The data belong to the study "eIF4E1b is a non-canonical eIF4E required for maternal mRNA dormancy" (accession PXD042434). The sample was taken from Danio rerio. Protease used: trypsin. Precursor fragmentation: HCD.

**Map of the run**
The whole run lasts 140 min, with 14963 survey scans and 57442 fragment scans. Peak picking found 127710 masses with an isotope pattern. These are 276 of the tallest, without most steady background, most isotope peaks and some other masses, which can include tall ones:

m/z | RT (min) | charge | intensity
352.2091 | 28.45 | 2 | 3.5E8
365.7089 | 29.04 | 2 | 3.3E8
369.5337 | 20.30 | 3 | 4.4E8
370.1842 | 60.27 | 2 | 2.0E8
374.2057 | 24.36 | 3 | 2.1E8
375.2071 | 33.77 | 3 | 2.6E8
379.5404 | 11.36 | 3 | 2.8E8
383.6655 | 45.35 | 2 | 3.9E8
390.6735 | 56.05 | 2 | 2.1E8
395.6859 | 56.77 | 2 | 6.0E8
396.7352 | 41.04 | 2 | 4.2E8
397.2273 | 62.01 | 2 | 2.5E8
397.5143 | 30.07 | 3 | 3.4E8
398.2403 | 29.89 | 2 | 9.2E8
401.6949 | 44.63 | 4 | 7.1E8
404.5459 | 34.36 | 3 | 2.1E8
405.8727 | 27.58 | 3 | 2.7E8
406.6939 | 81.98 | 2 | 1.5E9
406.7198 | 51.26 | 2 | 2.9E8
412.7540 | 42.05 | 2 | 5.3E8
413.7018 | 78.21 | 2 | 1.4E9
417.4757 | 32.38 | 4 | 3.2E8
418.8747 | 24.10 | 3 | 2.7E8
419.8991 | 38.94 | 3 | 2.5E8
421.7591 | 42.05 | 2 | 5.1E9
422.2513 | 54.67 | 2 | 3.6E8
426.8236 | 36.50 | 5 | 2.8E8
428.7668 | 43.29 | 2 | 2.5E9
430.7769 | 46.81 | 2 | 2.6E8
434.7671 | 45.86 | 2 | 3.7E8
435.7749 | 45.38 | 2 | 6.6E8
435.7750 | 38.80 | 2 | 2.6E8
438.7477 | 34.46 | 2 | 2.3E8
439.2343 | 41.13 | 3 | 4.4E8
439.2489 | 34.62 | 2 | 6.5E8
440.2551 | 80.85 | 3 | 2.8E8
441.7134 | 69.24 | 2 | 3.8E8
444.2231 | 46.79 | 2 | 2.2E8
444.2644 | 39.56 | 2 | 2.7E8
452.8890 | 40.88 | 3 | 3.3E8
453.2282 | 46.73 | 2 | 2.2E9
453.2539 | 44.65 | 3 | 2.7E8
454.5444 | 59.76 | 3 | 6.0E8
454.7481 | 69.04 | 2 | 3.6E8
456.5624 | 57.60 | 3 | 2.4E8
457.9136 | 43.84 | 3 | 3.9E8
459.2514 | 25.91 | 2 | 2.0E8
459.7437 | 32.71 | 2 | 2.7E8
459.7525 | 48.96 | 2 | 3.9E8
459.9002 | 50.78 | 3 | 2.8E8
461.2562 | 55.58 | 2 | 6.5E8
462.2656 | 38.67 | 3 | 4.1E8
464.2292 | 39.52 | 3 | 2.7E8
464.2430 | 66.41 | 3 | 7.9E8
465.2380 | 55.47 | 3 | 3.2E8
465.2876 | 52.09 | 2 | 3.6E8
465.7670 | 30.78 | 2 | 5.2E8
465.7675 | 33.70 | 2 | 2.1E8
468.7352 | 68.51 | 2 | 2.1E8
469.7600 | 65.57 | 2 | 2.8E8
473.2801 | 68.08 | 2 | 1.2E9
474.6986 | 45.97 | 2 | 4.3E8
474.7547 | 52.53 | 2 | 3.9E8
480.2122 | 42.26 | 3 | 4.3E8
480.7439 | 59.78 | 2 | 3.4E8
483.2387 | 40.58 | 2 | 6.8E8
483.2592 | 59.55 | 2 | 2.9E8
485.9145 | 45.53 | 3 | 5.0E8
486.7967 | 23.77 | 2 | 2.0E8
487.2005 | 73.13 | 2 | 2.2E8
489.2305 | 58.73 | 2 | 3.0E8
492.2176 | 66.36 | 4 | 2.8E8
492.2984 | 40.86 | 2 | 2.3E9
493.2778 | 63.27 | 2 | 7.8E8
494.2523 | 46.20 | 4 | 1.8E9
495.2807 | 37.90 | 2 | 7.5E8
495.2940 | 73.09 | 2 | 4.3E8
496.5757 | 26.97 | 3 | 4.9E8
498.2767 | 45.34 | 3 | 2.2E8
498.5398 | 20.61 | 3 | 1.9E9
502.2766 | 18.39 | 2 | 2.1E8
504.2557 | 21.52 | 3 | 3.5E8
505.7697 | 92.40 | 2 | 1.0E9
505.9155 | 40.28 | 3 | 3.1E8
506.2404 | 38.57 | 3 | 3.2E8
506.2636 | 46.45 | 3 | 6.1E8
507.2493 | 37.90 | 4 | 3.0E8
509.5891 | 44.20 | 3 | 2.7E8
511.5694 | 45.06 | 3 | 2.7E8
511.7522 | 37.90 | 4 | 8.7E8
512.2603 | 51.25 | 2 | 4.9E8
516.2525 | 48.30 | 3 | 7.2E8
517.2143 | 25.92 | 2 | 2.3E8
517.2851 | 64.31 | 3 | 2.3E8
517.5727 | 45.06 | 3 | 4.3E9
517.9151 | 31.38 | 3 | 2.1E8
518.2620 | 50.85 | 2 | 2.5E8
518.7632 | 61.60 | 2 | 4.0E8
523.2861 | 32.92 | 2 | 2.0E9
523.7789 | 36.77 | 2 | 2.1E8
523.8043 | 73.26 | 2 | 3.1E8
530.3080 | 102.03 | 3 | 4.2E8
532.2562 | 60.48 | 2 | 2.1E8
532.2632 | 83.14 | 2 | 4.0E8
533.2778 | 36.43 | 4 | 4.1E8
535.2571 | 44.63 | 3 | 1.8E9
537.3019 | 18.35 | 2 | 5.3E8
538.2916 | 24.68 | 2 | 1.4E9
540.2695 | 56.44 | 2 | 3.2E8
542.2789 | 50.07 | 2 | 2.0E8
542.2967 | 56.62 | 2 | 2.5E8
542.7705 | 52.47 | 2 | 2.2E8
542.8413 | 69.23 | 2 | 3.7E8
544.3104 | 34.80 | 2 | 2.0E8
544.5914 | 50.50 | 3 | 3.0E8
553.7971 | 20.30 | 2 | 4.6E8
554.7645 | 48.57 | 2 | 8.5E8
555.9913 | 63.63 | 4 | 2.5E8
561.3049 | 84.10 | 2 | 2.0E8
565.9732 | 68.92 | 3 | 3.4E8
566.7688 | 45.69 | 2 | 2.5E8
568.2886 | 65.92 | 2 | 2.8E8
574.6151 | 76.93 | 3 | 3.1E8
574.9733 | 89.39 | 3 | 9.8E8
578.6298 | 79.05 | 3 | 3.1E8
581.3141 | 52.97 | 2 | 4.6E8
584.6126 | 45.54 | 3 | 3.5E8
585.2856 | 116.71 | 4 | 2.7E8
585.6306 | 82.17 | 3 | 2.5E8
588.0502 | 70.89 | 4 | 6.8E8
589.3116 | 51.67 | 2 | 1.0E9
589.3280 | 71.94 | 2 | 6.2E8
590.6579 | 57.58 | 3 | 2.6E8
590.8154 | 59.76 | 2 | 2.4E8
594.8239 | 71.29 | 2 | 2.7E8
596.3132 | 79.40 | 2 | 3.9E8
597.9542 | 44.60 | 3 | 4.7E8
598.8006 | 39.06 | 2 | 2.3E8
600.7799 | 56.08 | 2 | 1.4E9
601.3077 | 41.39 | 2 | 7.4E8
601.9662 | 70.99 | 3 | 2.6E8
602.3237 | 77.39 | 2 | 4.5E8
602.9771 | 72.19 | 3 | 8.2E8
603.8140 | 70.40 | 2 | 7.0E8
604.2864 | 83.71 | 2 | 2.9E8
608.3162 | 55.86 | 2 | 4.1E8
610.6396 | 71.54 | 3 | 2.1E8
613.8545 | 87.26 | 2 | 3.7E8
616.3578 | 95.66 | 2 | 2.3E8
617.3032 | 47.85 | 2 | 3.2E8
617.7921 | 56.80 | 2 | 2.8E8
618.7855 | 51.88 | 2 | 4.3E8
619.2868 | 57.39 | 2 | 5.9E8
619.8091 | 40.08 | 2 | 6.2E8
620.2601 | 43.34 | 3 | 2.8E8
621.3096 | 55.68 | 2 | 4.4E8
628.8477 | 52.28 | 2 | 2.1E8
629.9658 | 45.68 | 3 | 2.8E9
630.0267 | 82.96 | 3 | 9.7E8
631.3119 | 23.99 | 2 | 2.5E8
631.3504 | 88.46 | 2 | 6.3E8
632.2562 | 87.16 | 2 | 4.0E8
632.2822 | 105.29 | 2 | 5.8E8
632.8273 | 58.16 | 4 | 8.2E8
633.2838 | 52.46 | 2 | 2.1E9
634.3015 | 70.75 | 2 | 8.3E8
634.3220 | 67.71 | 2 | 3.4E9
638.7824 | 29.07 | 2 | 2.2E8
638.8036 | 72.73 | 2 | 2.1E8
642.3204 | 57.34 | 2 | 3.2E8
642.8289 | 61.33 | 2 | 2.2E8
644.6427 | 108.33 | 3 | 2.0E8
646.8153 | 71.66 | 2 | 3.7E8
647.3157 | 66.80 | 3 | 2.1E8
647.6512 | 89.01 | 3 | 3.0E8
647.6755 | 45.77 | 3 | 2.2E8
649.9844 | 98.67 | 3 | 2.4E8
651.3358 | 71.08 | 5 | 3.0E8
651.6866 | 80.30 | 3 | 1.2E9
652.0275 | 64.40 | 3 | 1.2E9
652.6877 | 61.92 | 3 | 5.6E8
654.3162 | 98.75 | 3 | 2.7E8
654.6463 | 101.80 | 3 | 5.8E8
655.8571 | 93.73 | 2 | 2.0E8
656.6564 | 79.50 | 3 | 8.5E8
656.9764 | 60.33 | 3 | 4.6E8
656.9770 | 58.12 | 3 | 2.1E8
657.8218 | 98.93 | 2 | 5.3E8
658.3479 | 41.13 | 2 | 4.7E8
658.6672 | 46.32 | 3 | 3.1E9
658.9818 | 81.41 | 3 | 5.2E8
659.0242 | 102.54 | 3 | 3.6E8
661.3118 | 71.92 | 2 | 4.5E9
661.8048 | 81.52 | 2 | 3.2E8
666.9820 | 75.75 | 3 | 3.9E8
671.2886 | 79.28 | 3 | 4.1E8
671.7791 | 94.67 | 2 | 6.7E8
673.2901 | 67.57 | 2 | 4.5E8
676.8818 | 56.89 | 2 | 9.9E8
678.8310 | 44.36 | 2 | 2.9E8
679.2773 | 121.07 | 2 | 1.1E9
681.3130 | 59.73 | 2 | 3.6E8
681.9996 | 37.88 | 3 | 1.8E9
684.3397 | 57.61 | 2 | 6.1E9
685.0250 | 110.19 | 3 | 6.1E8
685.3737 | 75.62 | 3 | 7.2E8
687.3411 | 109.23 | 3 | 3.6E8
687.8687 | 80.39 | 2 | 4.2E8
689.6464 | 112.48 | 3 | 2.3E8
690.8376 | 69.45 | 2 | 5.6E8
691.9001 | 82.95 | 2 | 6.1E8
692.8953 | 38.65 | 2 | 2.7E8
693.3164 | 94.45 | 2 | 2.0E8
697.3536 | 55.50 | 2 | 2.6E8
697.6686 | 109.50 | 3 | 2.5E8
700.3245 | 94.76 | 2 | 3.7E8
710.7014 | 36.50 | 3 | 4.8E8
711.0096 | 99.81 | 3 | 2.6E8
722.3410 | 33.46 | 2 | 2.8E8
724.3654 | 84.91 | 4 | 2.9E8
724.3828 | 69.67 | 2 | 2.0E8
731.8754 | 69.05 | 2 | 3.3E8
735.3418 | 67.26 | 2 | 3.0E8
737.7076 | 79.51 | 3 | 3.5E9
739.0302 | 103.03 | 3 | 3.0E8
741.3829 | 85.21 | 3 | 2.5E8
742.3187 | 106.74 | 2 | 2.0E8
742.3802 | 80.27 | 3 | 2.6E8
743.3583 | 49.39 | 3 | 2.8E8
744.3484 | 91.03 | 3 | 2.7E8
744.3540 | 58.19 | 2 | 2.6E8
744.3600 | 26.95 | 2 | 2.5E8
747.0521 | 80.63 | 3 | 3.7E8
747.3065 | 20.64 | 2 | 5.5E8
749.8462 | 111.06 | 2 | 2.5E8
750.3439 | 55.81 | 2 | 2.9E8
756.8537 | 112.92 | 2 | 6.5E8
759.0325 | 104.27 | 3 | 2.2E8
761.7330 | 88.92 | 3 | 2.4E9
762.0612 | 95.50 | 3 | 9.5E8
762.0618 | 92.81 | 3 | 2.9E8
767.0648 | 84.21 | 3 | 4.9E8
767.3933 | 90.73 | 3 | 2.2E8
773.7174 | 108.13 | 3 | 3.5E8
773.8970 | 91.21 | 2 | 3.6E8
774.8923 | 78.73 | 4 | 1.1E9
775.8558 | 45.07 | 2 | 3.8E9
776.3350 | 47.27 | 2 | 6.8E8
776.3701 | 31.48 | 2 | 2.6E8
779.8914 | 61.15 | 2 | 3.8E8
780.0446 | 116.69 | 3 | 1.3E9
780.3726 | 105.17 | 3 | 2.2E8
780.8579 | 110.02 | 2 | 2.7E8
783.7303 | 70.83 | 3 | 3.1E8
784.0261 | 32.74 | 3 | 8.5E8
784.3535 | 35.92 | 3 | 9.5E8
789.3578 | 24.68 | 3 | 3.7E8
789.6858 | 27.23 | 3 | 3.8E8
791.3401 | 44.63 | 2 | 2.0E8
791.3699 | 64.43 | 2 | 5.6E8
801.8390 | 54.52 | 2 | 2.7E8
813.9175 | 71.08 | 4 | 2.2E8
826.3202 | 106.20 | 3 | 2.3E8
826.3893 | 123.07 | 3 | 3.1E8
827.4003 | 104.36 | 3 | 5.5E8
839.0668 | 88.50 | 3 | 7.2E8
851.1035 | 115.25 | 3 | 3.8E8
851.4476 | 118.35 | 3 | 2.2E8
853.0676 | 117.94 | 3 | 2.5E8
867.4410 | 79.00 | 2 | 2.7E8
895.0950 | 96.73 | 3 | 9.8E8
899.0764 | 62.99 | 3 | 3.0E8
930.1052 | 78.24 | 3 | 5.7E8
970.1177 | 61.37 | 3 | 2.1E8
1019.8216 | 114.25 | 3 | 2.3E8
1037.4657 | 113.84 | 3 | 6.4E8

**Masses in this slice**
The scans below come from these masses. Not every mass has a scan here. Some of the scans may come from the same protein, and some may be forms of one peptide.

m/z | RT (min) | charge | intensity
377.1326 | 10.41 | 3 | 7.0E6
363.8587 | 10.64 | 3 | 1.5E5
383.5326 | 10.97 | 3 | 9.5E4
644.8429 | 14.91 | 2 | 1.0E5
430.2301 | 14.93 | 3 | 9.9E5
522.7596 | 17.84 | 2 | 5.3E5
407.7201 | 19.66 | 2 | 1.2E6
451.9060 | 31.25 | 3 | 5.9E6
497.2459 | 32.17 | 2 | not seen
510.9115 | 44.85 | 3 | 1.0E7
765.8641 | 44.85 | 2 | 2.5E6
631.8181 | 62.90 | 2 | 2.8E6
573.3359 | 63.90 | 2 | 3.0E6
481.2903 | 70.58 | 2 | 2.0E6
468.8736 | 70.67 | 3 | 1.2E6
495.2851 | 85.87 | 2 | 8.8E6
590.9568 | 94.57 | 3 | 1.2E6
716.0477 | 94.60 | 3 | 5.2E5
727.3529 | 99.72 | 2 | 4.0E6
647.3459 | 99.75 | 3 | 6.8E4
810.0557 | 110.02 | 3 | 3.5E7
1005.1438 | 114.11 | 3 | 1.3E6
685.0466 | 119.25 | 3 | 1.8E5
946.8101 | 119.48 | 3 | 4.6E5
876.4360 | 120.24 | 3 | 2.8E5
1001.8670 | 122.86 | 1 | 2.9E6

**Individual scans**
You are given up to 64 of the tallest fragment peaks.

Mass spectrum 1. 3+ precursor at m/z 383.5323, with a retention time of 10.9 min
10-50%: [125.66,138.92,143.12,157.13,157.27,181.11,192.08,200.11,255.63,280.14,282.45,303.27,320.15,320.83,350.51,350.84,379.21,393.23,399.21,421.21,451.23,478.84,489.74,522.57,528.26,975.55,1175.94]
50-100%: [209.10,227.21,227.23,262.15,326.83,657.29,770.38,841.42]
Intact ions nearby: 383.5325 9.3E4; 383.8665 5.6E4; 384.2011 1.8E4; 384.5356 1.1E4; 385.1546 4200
Suggested sequence: VAHALEEHSR, probability 99%
Source protein: Serine/threonine-protein kinase LMTK2 (lmtk2, A0A8N7T7X5)
Fragment assignments: y2 +SR 262.15 | y3 +H 399.21 | y3^2+ 200.11 | y4 +E 528.26 | y5 +E 657.29 | y6 +L 770.38 | y7 +A 841.42 | y7^2+ 421.21 | y8^2+ +H 489.74 | y8^3+ 326.83 | y9^3+ +A 350.51 | b4 379.21 | y4-H2O^2+ 255.63 | y5-H2O^2+ 320.15 | a2 143.12 | internal-AH-CO 181.11 | internal-AH 209.10 | internal-AHA 280.14 | internal-AHAL 393.23 | internal-HALE 451.23 | y9^3+ 13C 350.84

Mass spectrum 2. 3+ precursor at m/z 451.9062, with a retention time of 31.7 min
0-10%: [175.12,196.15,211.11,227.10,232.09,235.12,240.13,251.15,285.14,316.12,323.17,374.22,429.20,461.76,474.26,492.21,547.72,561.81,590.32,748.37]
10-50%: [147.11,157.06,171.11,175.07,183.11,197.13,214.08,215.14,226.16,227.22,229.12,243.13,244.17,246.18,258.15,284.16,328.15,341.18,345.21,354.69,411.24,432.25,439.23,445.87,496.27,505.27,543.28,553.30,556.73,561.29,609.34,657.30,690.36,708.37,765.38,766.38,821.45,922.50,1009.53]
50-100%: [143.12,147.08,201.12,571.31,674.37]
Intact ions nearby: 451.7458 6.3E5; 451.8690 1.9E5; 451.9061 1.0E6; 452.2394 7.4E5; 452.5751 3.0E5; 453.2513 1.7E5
Suggested sequence: SSGISTIHPETPK, probability 99%
Source protein: Calcium-binding mitochondrial carrier protein Aralar1 (slc25a12, Q6PFM3)
Fragment assignments: y1 +K 147.11 | y2 +P 244.17 | y3 +T 345.21 | y4 +E 474.26 | y5 +P 571.31 | y6 +H 708.37 | y6^2+ 354.69 | y7 +I 821.45 | y7^2+ 411.24 | y8 +T 922.50 | y8^2+ 461.76 | y9 +S 1009.53 | y9^2+ 505.27 | y10^2+ +I 561.81 | y11^2+ +G 590.32 | b2 +SS 175.07 | b3 +G 232.09 | y2-H2O 226.16 | y4-NH3^2+ 229.12 | y5-H2O 553.30 | y6-H2O 690.36 | y9-H2O^2+ 496.27 | b2-H2O 157.06 | b3-H2O 214.08 | a2 147.08 | internal-GI-CO 143.12 | internal-GI 171.11 | internal-IS-H2O 183.11 | internal-TI-H2O 197.13 | internal-IS 201.12 | internal-TI 215.14 | internal-PE 227.10 | internal-HP 235.12 | internal-SGI-H2O 240.13 | internal-IH 251.15 | internal-SGI 258.15 | internal-PET 328.15 | internal-STIH 439.23

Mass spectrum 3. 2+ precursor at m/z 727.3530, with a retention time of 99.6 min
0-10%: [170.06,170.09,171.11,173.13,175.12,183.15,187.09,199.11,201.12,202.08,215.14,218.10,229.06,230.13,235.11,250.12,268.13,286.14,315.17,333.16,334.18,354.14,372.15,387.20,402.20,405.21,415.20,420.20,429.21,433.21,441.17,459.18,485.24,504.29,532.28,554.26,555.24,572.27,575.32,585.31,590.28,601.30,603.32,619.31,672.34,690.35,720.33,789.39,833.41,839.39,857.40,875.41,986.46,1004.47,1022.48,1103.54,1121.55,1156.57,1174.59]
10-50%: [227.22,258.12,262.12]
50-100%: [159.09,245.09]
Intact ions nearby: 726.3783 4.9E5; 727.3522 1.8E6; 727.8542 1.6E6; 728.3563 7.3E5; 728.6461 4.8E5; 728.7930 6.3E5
Suggested sequence: no reliable match

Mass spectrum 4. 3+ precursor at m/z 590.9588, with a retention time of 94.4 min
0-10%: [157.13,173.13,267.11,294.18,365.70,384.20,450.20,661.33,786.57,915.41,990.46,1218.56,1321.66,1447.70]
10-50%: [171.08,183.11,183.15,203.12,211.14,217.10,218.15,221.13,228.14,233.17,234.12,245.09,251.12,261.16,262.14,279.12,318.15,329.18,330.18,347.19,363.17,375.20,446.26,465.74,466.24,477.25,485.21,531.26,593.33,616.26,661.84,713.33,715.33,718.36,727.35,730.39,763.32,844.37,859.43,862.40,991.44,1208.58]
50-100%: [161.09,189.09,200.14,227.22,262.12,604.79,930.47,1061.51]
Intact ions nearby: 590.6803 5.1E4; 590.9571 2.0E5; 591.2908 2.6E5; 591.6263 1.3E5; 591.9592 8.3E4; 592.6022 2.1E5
Suggested sequence: STFNIFMAEHFVEAK, probability 99%
Source protein: Transcription factor A, mitochondrial (tfam, Q08BL2)
Fragment assignments: y2 +AK 218.15 | y3 +E 347.19 | y4 +V 446.26 | y5 +F 593.33 | y6 +H 730.39 | y6^2+ 365.70 | y7 +E 859.43 | y8 +A 930.47 | y8^2+ 465.74 | y9 +M 1061.51 | y9^2+ 531.26 | y10 +F 1208.58 | y10^2+ 604.79 | y11 +I 1321.66 | y11^2+ 661.33 | y12^2+ +N 718.36 | b2 +ST 189.09 | b4 +FN 450.20 | y2-H2O 200.14 | y3-H2O 329.18 | b2-H2O 171.08 | b3-H2O 318.15 | a2 161.09 | internal-NI 228.14 | internal-IF-CO 233.17 | internal-FN-CO 234.12 | internal-FM-CO 251.12 | internal-IF 261.16 | internal-FN 262.12 | internal-EH 267.11 | internal-FM 279.12 | internal-TFN 363.17 | internal-FNI 375.20 | internal-HFV 384.20 | internal-AEHF 485.21 | y8^2+ 13C 466.24 | y11^2+ 13C 661.84

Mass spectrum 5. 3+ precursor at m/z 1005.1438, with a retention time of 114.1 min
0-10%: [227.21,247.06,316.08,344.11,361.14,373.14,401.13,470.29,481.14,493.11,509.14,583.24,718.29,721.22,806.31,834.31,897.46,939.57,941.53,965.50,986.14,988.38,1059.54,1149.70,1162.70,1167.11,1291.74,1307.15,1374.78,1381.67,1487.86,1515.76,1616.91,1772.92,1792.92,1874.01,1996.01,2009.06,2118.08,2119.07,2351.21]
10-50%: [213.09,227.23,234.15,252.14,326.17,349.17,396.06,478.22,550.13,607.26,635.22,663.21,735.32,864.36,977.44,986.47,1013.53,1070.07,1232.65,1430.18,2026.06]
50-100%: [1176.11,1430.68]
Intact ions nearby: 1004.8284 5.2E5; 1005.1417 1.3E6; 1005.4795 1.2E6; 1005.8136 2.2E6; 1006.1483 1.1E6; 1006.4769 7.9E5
Suggested sequence: none found

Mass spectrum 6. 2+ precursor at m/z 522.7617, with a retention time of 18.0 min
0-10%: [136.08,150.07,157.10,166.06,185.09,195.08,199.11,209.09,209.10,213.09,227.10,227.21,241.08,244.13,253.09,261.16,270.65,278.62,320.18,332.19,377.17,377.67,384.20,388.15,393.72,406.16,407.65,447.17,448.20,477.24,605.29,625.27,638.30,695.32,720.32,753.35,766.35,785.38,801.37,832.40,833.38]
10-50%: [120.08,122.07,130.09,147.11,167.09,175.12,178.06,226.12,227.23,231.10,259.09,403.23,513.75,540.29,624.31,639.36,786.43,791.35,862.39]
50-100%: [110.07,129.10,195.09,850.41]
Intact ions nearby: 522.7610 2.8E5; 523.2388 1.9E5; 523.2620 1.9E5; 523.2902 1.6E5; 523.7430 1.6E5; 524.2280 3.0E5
Suggested sequence: EEFVHAANK, probability 99%
Source protein: Calcium-binding mitochondrial carrier protein Aralar1 (slc25a12, Q6PFM3)
Fragment assignments: y1 +K 147.11 | y2 +N 261.16 | y3 +A 332.19 | y4 +A 403.23 | y5 +H 540.29 | y5^2+ 270.65 | y6 +V 639.36 | y6^2+ 320.18 | y7 +F 786.43 | y7^2+ 393.72 | b2 +EE 259.09 | b3 +F 406.16 | y1-H2O 129.10 | y1-NH3 130.09 | y2-NH3 244.13 | b2-H2O 241.08 | b3-H2O 388.15 | b6-H2O 695.32 | b7-H2O 766.35 | a2 231.10 | precursor-H2O^2+ 513.75 | internal-FVH 384.20 | imm H 110.07 | imm F 120.08
Looks chimeric with: SPAADESVDR, 2+, precursor 523.74. Ions: y1 175.12 | b2 185.09 | y5 605.29 | y6 720.32 | y7 791.35 | y8 862.39

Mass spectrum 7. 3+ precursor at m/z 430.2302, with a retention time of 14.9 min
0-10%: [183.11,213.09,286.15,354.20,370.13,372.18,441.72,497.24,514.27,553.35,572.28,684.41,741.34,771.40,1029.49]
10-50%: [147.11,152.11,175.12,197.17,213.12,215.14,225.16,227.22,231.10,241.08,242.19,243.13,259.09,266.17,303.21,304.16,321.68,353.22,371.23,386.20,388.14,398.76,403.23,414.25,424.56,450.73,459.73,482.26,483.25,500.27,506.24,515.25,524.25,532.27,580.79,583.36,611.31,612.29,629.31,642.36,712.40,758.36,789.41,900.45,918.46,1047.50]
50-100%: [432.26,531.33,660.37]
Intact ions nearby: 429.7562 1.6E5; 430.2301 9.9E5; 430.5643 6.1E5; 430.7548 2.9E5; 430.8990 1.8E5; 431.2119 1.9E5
Suggested sequence: KLEEEEVERK, probability 99%
Source protein: Uncharacterized protein rab11fip1b isoform X1 (rab11fip1b, A0A8M2BBC4)
Fragment assignments: y1 +K 147.11 | y2 +R 303.21 | y2^2+ 152.11 | y3 +E 432.26 | y4 +V 531.33 | y4^2+ 266.17 | y5 +E 660.37 | y6 +E 789.41 | y7 +E 918.46 | y7^2+ 459.73 | y8 +E 1047.50 | y8^2+ 524.25 | y9^2+ +L 580.79 | b2 +KL 242.19 | b3 +E 371.23 | b4 +E 500.27 | b5 +E 629.31 | b6 +E 758.36 | y3-H2O 414.25 | y5-H2O 642.36 | y5-H2O^2+ 321.68 | y6-H2O 771.40 | y6-H2O^2+ 386.20 | y7-H2O 900.45 | y7-H2O^2+ 450.73 | y8-H2O 1029.49 | y8-H2O^2+ 515.25 | y9-NH3^2+ 572.28 | b2-NH3 225.16 | b3-H2O 353.22 | b3-NH3 354.20 | b4-H2O 482.26 | b4-NH3 483.25 | b5-H2O 611.31 | b5-NH3 612.29 | b6-NH3 741.34 | precursor-NH3^3+ 424.56 | internal-LE-CO 215.14 | internal-EE-CO 231.10 | internal-EE-H2O 241.08 | internal-LE 243.13 | internal-EE 259.09 | internal-ER 286.15 | internal-EEE-H2O 370.13 | internal-LEE 372.18 | internal-EEE 388.14

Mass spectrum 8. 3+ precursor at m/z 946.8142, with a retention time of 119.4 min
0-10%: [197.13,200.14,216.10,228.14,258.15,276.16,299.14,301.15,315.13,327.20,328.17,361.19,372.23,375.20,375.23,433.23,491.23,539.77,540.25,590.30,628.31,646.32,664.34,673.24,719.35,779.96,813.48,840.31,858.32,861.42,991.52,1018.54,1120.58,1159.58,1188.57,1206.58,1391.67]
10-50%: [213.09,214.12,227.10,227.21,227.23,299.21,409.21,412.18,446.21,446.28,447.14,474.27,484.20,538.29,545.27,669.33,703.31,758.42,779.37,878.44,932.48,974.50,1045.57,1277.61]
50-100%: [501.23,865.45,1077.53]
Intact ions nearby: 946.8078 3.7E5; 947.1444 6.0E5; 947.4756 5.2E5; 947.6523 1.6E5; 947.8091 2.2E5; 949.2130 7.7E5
Suggested sequence: GVGLFPSNFVTTNLNAEPDPVMYVEK, probability 90%
Source protein: Signal transducing adapter molecule 2 (stam2, A8WI00)
Fragment assignments: y2 +EK 276.16 | y3 +V 375.23 | y4 +Y 538.29 | y5 +M 669.33 | y7 +PV 865.45 | y7^2+ 433.23 | y9 +PD 1077.53 | y10 +E 1206.58 | y11 +A 1277.61 | y12 +N 1391.67 | b3 +GVG 214.12 | b4 +L 327.20 | b5 +F 474.27 | b10 1018.54 | y2-H2O 258.15 | y10-H2O 1188.57 | a4 299.21 | a5 446.28 | internal-PSN 299.14 | internal-NAE 315.13 | internal-PVM 328.17 | internal-NFV 361.19 | internal-PDPV 409.21 | internal-NAEP 412.18 | internal-FPSN 446.21 | internal-PVMY 491.23 | internal-PDPVM 540.25 | internal-PSNFV 545.27 | internal-PVMYV 590.30 | internal-PSNFVT 646.32 | internal-PDPVMY 703.31 | internal-PVMYVE 719.35

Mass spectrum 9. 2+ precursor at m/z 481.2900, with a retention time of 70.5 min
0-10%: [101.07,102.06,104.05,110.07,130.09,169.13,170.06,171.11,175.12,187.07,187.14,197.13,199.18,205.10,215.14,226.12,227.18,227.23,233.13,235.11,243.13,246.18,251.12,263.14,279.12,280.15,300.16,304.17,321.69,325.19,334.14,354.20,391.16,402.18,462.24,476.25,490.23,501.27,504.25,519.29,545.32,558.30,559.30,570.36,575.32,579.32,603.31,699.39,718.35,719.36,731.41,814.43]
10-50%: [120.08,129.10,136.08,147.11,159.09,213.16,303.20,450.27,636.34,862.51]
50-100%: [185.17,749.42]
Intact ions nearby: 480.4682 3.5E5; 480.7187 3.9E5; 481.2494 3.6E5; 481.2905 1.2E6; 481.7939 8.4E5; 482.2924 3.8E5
Suggested sequence: VILGEFGVK, probability 99%
Source protein: DNA-directed RNA polymerases I and III subunit RPAC1 (polr1c, Q6PHE7)
Fragment assignments: y1 +K 147.11 | y2 +V 246.18 | y3 +G 303.20 | y4 +F 450.27 | y5 +E 579.32 | y6 +G 636.34 | y7 +L 749.42 | y8 +I 862.51 | b2 +VI 213.16 | y1-H2O 129.10 | y1-NH3 130.09 | y7-H2O 731.41 | a2 185.17 | internal-LG 171.11 | internal-GE 187.07 | internal-IL-CO 199.18 | internal-FG 205.10 | internal-IL 227.18 | internal-LGE 300.16 | internal-FGV 304.17 | internal-GEF 334.14 | internal-GEFG 391.16 | imm E 102.06 | imm F 120.08

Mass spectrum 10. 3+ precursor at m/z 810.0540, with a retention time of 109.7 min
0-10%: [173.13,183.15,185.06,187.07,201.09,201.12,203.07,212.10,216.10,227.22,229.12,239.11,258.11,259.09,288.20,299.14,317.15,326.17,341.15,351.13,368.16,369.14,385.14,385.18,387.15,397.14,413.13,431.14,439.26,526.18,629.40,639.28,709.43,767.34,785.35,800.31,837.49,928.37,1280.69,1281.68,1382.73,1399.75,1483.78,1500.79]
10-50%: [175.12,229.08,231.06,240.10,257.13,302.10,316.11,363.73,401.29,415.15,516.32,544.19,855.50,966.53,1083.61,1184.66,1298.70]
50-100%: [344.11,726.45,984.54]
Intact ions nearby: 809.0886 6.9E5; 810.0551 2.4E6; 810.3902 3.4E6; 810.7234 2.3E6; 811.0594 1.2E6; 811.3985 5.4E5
Suggested sequence: [Acetyl]-ADDAEQQQTTNTVEEPLDLIR, probability 99%
Source protein: U6 snRNA-associated Sm-like protein LSm3 (lsm3, E7EZE6)
Fragment assignments: y1 +R 175.12 | y2 +I 288.20 | y3 +L 401.29 | y4 +D 516.32 | y5 +L 629.40 | y6 +P 726.45 | y6^2+ 363.73 | y7 +E 855.50 | y8 +E 984.54 | y9 +V 1083.61 | y10 +T 1184.66 | y11 +N 1298.70 | y12 +T 1399.75 | y13 +T 1500.79 | b2 +[Acetyl]-AD 229.08 | b3 +D 344.11 | b4 +A 415.15 | b5 +E 544.19 | b7 +QQ 800.31 | b8 +Q 928.37 | y6-NH3 709.43 | y7-H2O 837.49 | y8-H2O 966.53 | y11-H2O 1280.69 | y11-NH3 1281.68 | y12-NH3 1382.73 | y13-NH3 1483.78 | b4-H2O 397.14 | b5-H2O 526.18 | a2 201.09 | a3 316.11 | a4 387.15 | internal-TV-CO 173.13 | internal-DA 187.07 | internal-TV 201.12 | internal-DD-CO 203.07 | internal-TN 216.10 | internal-VE 229.12 | internal-DD 231.06 | internal-EQ-H2O 240.10 | internal-QQ 257.13 | internal-EQ 258.11 | internal-EE 259.09 | internal-TTN-H2O 299.14 | internal-DDA 302.10 | internal-TTN 317.15 | internal-PLD 326.17 | internal-QQQ 385.18 | internal-DDAE 431.14 | internal-PLDL 439.26

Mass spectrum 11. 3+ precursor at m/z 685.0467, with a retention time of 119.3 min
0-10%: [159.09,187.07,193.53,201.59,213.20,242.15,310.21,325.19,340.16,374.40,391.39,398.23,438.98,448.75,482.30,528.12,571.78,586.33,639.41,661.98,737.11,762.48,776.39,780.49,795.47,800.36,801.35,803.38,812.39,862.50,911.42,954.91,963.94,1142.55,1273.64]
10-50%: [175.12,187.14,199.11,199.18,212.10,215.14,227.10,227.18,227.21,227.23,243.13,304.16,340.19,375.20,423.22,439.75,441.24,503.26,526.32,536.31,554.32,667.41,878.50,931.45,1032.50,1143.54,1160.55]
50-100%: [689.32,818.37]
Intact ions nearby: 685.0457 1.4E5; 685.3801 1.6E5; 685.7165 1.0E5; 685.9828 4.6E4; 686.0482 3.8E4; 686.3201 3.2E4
Suggested sequence: LLPEITLLQTIEGEQAER, probability 95%
Source protein: DNA-directed RNA polymerases I and III subunit RPAC1 (polr1c, Q6PHE7)
Fragment assignments: y1 +R 175.12 | y2 +E 304.16 | y3 +A 375.20 | y4 +Q 503.26 | y6 +GE 689.32 | y7 +E 818.37 | y8 +I 931.45 | y9 +T 1032.50 | y10 +Q 1160.55 | y11 +L 1273.64 | b2 +LL 227.18 | b6 667.41 | b7 +L 780.49 | y7-H2O 800.36 | y10-H2O 1142.55 | y10-NH3 1143.54 | y10-H2O^2+ 571.78 | b7-H2O 762.48 | a2 199.18 | a6 639.41 | internal-EG 187.07 | internal-IT-CO 187.14 | internal-PE-CO 199.11 | internal-IT 215.14 | internal-PE 227.10 | internal-LQ 242.15 | internal-EI 243.13 | internal-LPE 340.19 | internal-PEIT 441.24 | internal-PEITL 554.32

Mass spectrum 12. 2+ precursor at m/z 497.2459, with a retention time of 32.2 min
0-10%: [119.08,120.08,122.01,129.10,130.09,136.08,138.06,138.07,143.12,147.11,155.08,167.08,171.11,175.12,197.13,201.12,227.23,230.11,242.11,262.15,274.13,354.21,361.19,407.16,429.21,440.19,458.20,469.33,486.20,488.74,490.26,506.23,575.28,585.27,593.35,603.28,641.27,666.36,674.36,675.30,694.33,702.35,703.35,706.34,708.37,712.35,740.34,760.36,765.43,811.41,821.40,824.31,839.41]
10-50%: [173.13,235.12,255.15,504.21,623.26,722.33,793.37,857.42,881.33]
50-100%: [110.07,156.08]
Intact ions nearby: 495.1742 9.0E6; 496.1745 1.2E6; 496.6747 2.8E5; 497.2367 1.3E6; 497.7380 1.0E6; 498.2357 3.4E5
Suggested sequence: SLSSEVESR, probability 65% or anything else, probability 35%
Source protein: Testis-expressed protein 2 isoform X1 (tex2, A0AC58IZU5), if the peptide is right
Fragment assignments: y1 +R 175.12 | y2 +S 262.15 | y4 +VE 490.26 | y6 +SE 706.34 | y7 +S 793.37 | b2 +SL 201.12 | a2 173.13 | precursor-NH3^2+ 488.74

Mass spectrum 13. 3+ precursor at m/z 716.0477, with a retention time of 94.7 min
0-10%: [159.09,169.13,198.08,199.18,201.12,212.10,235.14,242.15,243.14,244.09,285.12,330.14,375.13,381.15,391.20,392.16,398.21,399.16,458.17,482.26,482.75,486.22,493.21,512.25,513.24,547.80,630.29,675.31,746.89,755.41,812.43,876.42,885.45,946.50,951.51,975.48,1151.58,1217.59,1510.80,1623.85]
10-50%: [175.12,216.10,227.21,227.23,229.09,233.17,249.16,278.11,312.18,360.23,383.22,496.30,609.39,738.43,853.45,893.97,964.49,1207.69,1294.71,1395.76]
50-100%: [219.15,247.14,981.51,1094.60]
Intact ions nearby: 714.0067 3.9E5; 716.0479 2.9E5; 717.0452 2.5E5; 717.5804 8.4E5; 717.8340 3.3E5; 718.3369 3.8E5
Suggested sequence: VFIYNNTSIIQDEILAHR, probability 99%
Source protein: DNA-directed RNA polymerases I and III subunit RPAC1 (polr1c, Q6PHE7)
Fragment assignments: y1 +R 175.12 | y2 +H 312.18 | y3 +A 383.22 | y4 +L 496.30 | y5 +I 609.39 | y6 +E 738.43 | y7 +D 853.45 | y8 +Q 981.51 | y9 +I 1094.60 | y9^2+ 547.80 | y10 +I 1207.69 | y11 +S 1294.71 | y12 +T 1395.76 | y13^2+ +N 755.41 | y14 +N 1623.85 | y14^2+ 812.43 | y15^2+ +Y 893.97 | b2 +VF 247.14 | b3 +I 360.23 | y8-NH3 964.49 | y8-H2O^2+ 482.26 | y8-NH3^2+ 482.75 | y13-NH3^2+ 746.89 | y15-NH3^2+ 885.45 | a2 219.15 | internal-SI 201.12 | internal-NT 216.10 | internal-NN 229.09 | internal-IQ 242.15 | internal-EI 243.14 | internal-QD 244.09 | internal-YN 278.11 | internal-NNT 330.14 | internal-IYN 391.20 | internal-YNN 392.16 | internal-IQDE 486.22 | internal-YNNT 493.21

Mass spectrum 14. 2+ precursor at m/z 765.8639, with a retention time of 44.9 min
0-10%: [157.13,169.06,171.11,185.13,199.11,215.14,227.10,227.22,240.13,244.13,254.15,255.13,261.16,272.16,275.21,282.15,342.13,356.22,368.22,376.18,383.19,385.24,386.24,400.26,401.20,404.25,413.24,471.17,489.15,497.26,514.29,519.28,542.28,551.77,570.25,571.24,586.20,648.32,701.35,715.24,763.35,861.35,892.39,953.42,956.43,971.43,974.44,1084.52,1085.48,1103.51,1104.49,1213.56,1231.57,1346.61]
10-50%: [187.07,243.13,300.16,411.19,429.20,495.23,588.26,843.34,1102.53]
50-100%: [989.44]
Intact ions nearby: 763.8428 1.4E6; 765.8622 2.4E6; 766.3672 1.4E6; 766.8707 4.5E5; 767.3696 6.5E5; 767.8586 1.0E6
Suggested sequence: EGLELPEDEDEKK, probability 90%
Source protein: Heat shock protein HSP 90-beta (hsp90ab1, O57521)
Fragment assignments: y2 +KK 275.21 | y3 +E 404.25 | y4 +D 519.28 | y5 +E 648.32 | y6 +D 763.35 | y7 +E 892.39 | y8 +P 989.44 | y8^2+ 495.23 | y9 +L 1102.53 | y9^2+ 551.77 | y10 +E 1231.57 | y12^2+ +GL 701.35 | b2 +EG 187.07 | b3 +L 300.16 | b4 +E 429.20 | b5 +L 542.28 | y3-H2O 386.24 | y8-H2O 971.43 | y9-H2O 1084.52 | y10-H2O 1213.56 | b2-H2O 169.06 | b3-H2O 282.15 | b4-H2O 411.19 | a3 272.16 | a4 401.20 | a5 514.29 | internal-GL 171.11 | internal-PE-CO 199.11 | internal-LE-CO 215.14 | internal-PE 227.10 | internal-LE 243.13 | internal-PED 342.13 | internal-LEL 356.22 | internal-GLEL 413.24 | internal-PEDE 471.17 | internal-EDED 489.15 | internal-PEDED 586.20 | internal-PEDEDE 715.24

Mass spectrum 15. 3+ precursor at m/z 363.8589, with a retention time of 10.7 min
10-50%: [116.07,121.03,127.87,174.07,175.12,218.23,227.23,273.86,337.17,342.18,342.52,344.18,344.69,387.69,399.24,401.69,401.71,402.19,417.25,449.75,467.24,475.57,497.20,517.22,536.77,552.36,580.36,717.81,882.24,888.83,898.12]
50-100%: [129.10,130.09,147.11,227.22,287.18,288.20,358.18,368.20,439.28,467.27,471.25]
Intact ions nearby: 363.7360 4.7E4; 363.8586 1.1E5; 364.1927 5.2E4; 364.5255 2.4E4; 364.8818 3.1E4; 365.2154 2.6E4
Suggested sequence: MRNDRELR, probability 98%
Source protein: U6 snRNA-associated Sm-like protein LSm3 (lsm3, E7EZE6)
Fragment assignments: y1 +R 175.12 | y2 +L 288.20 | y3 +E 417.25 | y4^2+ +R 287.18 | y5^2+ +D 344.69 | y6^2+ +N 401.71 | b3 +MRN 402.19 | b4 +D 517.22 | b5^2+ +R 337.17 | b6^2+ +E 401.69 | y3-H2O 399.24 | y7-NH3^2+ 471.25 | precursor-NH3^3+ 358.18

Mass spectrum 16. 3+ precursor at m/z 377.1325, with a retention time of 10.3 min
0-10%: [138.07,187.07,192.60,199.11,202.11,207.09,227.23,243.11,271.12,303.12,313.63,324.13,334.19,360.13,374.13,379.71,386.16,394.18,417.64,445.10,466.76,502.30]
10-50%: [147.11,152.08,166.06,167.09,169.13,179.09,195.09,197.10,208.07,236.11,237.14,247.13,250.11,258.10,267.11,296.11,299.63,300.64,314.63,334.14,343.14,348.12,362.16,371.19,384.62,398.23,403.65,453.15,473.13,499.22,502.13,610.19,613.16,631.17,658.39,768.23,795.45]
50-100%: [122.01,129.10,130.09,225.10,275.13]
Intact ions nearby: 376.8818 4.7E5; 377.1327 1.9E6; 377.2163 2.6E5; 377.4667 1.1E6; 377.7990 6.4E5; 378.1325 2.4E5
Suggested sequence: no confident match

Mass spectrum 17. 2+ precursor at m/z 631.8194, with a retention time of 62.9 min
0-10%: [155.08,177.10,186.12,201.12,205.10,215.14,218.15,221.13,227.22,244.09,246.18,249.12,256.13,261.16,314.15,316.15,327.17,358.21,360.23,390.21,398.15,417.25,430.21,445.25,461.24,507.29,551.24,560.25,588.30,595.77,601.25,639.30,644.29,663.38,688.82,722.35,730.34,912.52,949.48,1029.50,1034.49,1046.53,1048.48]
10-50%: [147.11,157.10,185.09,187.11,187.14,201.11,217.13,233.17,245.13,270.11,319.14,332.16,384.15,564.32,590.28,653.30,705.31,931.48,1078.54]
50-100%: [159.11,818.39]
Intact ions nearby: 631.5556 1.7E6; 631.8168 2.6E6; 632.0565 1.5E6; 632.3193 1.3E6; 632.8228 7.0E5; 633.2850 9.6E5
Suggested sequence: SPFILDENEAK, probability 99%
Source protein: UDP-N-acetylhexosamine pyrophosphorylase-like protein 1 (uap1l1, Q7ZWD4)
Fragment assignments: y1 +K 147.11 | y2 +A 218.15 | y4 +NE 461.24 | y5 +E 590.28 | y6 +D 705.31 | y7 +L 818.39 | y8 +I 931.48 | y9 +F 1078.54 | y10^2+ +P 588.30 | b2 +SP 185.09 | b3 +F 332.16 | b4 +I 445.25 | y2-NH3 201.12 | b3-H2O 314.15 | a2 157.10 | a4 417.25 | internal-PFI 358.21

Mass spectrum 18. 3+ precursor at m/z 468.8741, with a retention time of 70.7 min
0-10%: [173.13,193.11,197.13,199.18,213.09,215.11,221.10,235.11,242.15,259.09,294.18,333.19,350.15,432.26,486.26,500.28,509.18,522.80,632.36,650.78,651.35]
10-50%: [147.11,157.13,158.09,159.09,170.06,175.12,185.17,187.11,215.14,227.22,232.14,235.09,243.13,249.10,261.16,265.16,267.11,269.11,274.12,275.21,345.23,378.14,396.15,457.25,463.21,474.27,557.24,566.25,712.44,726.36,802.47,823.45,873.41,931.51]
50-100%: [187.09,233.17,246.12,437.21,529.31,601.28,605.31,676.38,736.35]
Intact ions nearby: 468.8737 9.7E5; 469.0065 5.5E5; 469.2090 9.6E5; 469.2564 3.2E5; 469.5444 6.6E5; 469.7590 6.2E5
Suggested sequence: SWEEHMMEIGR, probability 99%
Source protein: Transcription factor A, mitochondrial (tfam, Q08BL2)
Fragment assignments: y1 +R 175.12 | y2 +G 232.14 | y3 +I 345.23 | y4 +E 474.27 | y5 +M 605.31 | y6 +M 736.35 | y7 +H 873.41 | y7^2+ 437.21 | y9^2+ +EE 566.25 | b2 +SW 274.12 | y1-NH3 158.09 | y2-NH3 215.11 | y9-H2O^2+ 557.24 | y10-NH3^2+ 650.78 | a2 246.12 | internal-EI-CO 215.14 | internal-EI 243.13 | internal-EH-H2O 249.10 | internal-EE 259.09 | internal-EH 267.11 | internal-HM 269.11 | internal-EEH-H2O 378.14 | internal-EEH 396.15 | imm W 159.09

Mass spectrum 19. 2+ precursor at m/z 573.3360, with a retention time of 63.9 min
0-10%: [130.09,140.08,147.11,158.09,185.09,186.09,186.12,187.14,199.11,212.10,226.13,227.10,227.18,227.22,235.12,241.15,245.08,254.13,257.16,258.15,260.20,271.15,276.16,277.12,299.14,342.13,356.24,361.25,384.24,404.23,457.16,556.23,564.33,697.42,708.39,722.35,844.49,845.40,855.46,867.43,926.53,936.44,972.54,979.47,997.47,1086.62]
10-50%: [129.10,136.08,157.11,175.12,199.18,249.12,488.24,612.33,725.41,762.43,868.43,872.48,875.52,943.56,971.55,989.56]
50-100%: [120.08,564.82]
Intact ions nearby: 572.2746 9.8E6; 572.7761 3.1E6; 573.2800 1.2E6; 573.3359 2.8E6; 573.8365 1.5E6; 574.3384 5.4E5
Suggested sequence: RNIPMLFVR, probability 99%
Source protein: U6 snRNA-associated Sm-like protein LSm3 (lsm3, E7EZE6)
Fragment assignments: y1 +R 175.12 | y6 762.43 | y7 +I 875.52 | y8 +N 989.56 | b2 +RN 271.15 | b3 +I 384.24 | b4^2+ +P 241.15 | b5 +M 612.33 | b6 +L 725.41 | b7 +F 872.48 | b8 +V 971.55 | y1-H2O 157.11 | y1-NH3 158.09 | y2-NH3 257.16 | y3-NH3 404.23 | y8-NH3 972.54 | b2-NH3 254.13 | b6-NH3 708.39 | b7-NH3 855.46 | a3 356.24 | a6 697.42 | a7 844.49 | a8 943.56 | precursor-H2O^2+ 564.33 | precursor-NH3^2+ 564.82 | imm F 120.08

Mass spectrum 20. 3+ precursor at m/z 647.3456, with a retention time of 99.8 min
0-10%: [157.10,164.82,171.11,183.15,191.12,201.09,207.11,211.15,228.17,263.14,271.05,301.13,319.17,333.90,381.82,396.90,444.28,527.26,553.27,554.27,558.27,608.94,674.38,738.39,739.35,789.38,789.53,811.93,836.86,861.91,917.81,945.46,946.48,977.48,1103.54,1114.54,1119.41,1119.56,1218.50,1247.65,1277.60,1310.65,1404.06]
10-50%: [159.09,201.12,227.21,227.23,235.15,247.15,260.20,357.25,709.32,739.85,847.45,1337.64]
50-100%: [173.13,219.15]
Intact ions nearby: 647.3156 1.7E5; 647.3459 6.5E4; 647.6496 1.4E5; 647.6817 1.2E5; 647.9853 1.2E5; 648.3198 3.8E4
Suggested sequence: FVAFEVLREEEFSPLK, probability 90%
Source protein: UDP-N-acetylhexosamine pyrophosphorylase-like protein 1 (uap1l1, Q7ZWD4)
Fragment assignments: y2 +LK 260.20 | y3 +P 357.25 | y4 +S 444.28 | y12^2+ 738.39 | y13^2+ +F 811.93 | y14^2+ +A 847.45 | b2 +FV 247.15 | a2 219.15

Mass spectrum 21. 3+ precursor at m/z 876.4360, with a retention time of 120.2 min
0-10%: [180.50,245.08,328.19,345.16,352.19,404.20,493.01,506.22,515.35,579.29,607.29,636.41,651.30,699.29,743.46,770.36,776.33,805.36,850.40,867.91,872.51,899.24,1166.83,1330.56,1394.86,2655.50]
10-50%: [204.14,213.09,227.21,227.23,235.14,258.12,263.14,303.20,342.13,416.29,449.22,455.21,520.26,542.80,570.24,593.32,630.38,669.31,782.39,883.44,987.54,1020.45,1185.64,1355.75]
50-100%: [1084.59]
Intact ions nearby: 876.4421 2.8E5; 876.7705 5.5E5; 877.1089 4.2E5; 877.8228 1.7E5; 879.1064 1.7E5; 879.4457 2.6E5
Suggested sequence: YVWASSEGGTFSGITPDEIDVIVGK, probability 99%
Source protein: Profilin (pfn2a, Q7ZVJ0)
Fragment assignments: y2 +GK 204.14 | y3 +V 303.20 | y4 +I 416.29 | y5 +V 515.35 | y6 +D 630.38 | y7 +I 743.46 | y8 +E 872.51 | y9 +D 987.54 | y10 +P 1084.59 | y10^2+ 542.80 | y11 +T 1185.64 | y11^2+ 593.32 | y13 +GI 1355.75 | b2 +YV 263.14 | b3 +W 449.22 | b4 +A 520.26 | b5 +S 607.29 | b7-H2O 805.36 | b10-H2O 1020.45 | a2 235.14 | a5 579.29 | internal-PD 213.09 | internal-DE 245.08 | internal-WA 258.12 | internal-IDV 328.19 | internal-PDE 342.13 | internal-WAS 345.16 | internal-PDEI 455.21 | internal-PDEID 570.24 | internal-PDEIDV 669.31

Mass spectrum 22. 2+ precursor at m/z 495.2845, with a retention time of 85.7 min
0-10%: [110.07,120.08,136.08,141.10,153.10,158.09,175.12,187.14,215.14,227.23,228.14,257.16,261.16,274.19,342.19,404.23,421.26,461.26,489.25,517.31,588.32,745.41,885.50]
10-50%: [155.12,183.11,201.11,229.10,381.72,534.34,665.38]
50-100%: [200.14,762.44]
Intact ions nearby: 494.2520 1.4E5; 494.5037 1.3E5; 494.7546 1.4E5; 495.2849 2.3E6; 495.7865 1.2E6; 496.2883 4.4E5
Against scan 19, the neutral mass is about 156.10 Da lighter. Shared peaks include scan 19's y1 and y6. Moved by the same mass: scan 19's b3 to 228.14 (b2 here).
Suggested sequence: NIPMLFVR, probability 99%
Source protein: U6 snRNA-associated Sm-like protein LSm3 (lsm3, E7EZE6)
Fragment assignments: y1 +R 175.12 | y2 +V 274.19 | y3 +F 421.26 | y4 +L 534.34 | y5 +M 665.38 | y6 +P 762.44 | y6^2+ 381.72 | b2 +NI 228.14 | y1-NH3 158.09 | y2-NH3 257.16 | y3-NH3 404.23 | y4-NH3 517.31 | y6-NH3 745.41 | a2 200.14 | internal-PM-CO 201.11 | internal-PM 229.10 | internal-LF 261.16 | internal-IPM 342.19 | internal-PMLF 489.25 | internal-PMLFV 588.32 | imm F 120.08

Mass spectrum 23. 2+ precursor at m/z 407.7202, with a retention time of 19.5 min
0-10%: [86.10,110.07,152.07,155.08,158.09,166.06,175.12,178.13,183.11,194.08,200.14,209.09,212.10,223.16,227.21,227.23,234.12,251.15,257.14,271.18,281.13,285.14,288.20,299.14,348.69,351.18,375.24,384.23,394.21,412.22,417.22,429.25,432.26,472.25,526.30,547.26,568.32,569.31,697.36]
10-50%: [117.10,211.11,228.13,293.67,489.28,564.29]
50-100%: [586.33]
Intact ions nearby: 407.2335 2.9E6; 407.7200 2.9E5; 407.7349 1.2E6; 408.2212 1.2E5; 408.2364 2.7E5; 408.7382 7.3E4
Suggested sequence: LHFGNAR, probability 80% or anything else, probability 20%
Source protein: Calcium-binding mitochondrial carrier protein Aralar1 (slc25a12, Q6PFM3), if the peptide is right
Fragment assignments: y1 +R 175.12 | y4 +GNA 417.22 | y5 +F 564.29 | y6^2+ +H 351.18 | b2 +LH 251.15 | y1-NH3 158.09 | y5-NH3 547.26 | a2 223.16 | imm L/I 86.10 | imm H 110.07

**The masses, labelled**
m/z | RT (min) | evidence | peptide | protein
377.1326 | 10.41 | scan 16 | no label | -
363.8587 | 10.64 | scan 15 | MRNDRELR | lsm3
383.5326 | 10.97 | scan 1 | VAHALEEHSR | lmtk2
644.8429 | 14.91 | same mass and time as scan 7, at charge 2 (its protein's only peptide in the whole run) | KLEEEEVERK | rab11fip1b (rests on one peptide)
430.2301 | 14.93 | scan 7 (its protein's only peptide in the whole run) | KLEEEEVERK | rab11fip1b (rests on one peptide)
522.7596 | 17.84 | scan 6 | EEFVHAANK | slc25a12
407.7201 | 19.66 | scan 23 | LHFGNAR (uncertain) | slc25a12, if the peptide is right
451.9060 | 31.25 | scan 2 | SSGISTIHPETPK | slc25a12
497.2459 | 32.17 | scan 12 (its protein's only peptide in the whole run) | SLSSEVESR (uncertain) | tex2, if the peptide is right (rests on one peptide)
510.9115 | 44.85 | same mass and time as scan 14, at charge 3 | EGLELPEDEDEKK | hsp90ab1
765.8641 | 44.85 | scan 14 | EGLELPEDEDEKK | hsp90ab1
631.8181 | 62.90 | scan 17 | SPFILDENEAK | uap1l1
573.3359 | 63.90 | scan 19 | RNIPMLFVR | lsm3
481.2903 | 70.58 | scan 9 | VILGEFGVK | polr1c
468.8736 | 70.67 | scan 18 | SWEEHMMEIGR | tfam
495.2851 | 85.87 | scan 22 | NIPMLFVR | lsm3
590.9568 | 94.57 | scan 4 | STFNIFMAEHFVEAK | tfam
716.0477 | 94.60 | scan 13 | VFIYNNTSIIQDEILAHR | polr1c
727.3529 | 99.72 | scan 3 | no label | -
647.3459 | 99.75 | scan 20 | FVAFEVLREEEFSPLK | uap1l1
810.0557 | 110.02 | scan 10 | [Acetyl]-ADDAEQQQTTNTVEEPLDLIR | lsm3
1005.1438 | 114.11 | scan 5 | no label | -
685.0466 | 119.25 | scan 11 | LLPEITLLQTIEGEQAER | polr1c
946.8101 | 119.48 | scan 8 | GVGLFPSNFVTTNLNAEPDPVMYVEK | stam2
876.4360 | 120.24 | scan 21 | YVWASSEGGTFSGITPDEIDVIVGK | pfn2a
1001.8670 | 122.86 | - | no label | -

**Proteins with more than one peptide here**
- Scans 2 and 6: 2 peptides of Calcium-binding mitochondrial carrier protein Aralar1 (slc25a12, Q6PFM3). These scans cover residues 252-260 and 664-676 of its 682 residues. Scan 23 may belong here too.
- Scans 4 and 18: 2 peptides of Transcription factor A, mitochondrial (tfam, Q08BL2). These scans cover residues 157-171 and 214-224 of its 277 residues.
- Scans 9, 11 and 13: 3 peptides of DNA-directed RNA polymerases I and III subunit RPAC1 (polr1c, Q6PHE7). These scans cover residues 15-23, 93-110 and 236-253 of its 347 residues.
- Scans 10, 15, 19 and 22: 4 peptides of U6 snRNA-associated Sm-like protein LSm3 (lsm3, E7EZE6). These scans cover residues 2-22, 33-40 and 80-88 of its 102 residues.
- Scans 17 and 20: 2 peptides of UDP-N-acetylhexosamine pyrophosphorylase-like protein 1 (uap1l1, Q7ZWD4). These scans cover residues 394-409 and 489-499 of its 505 residues.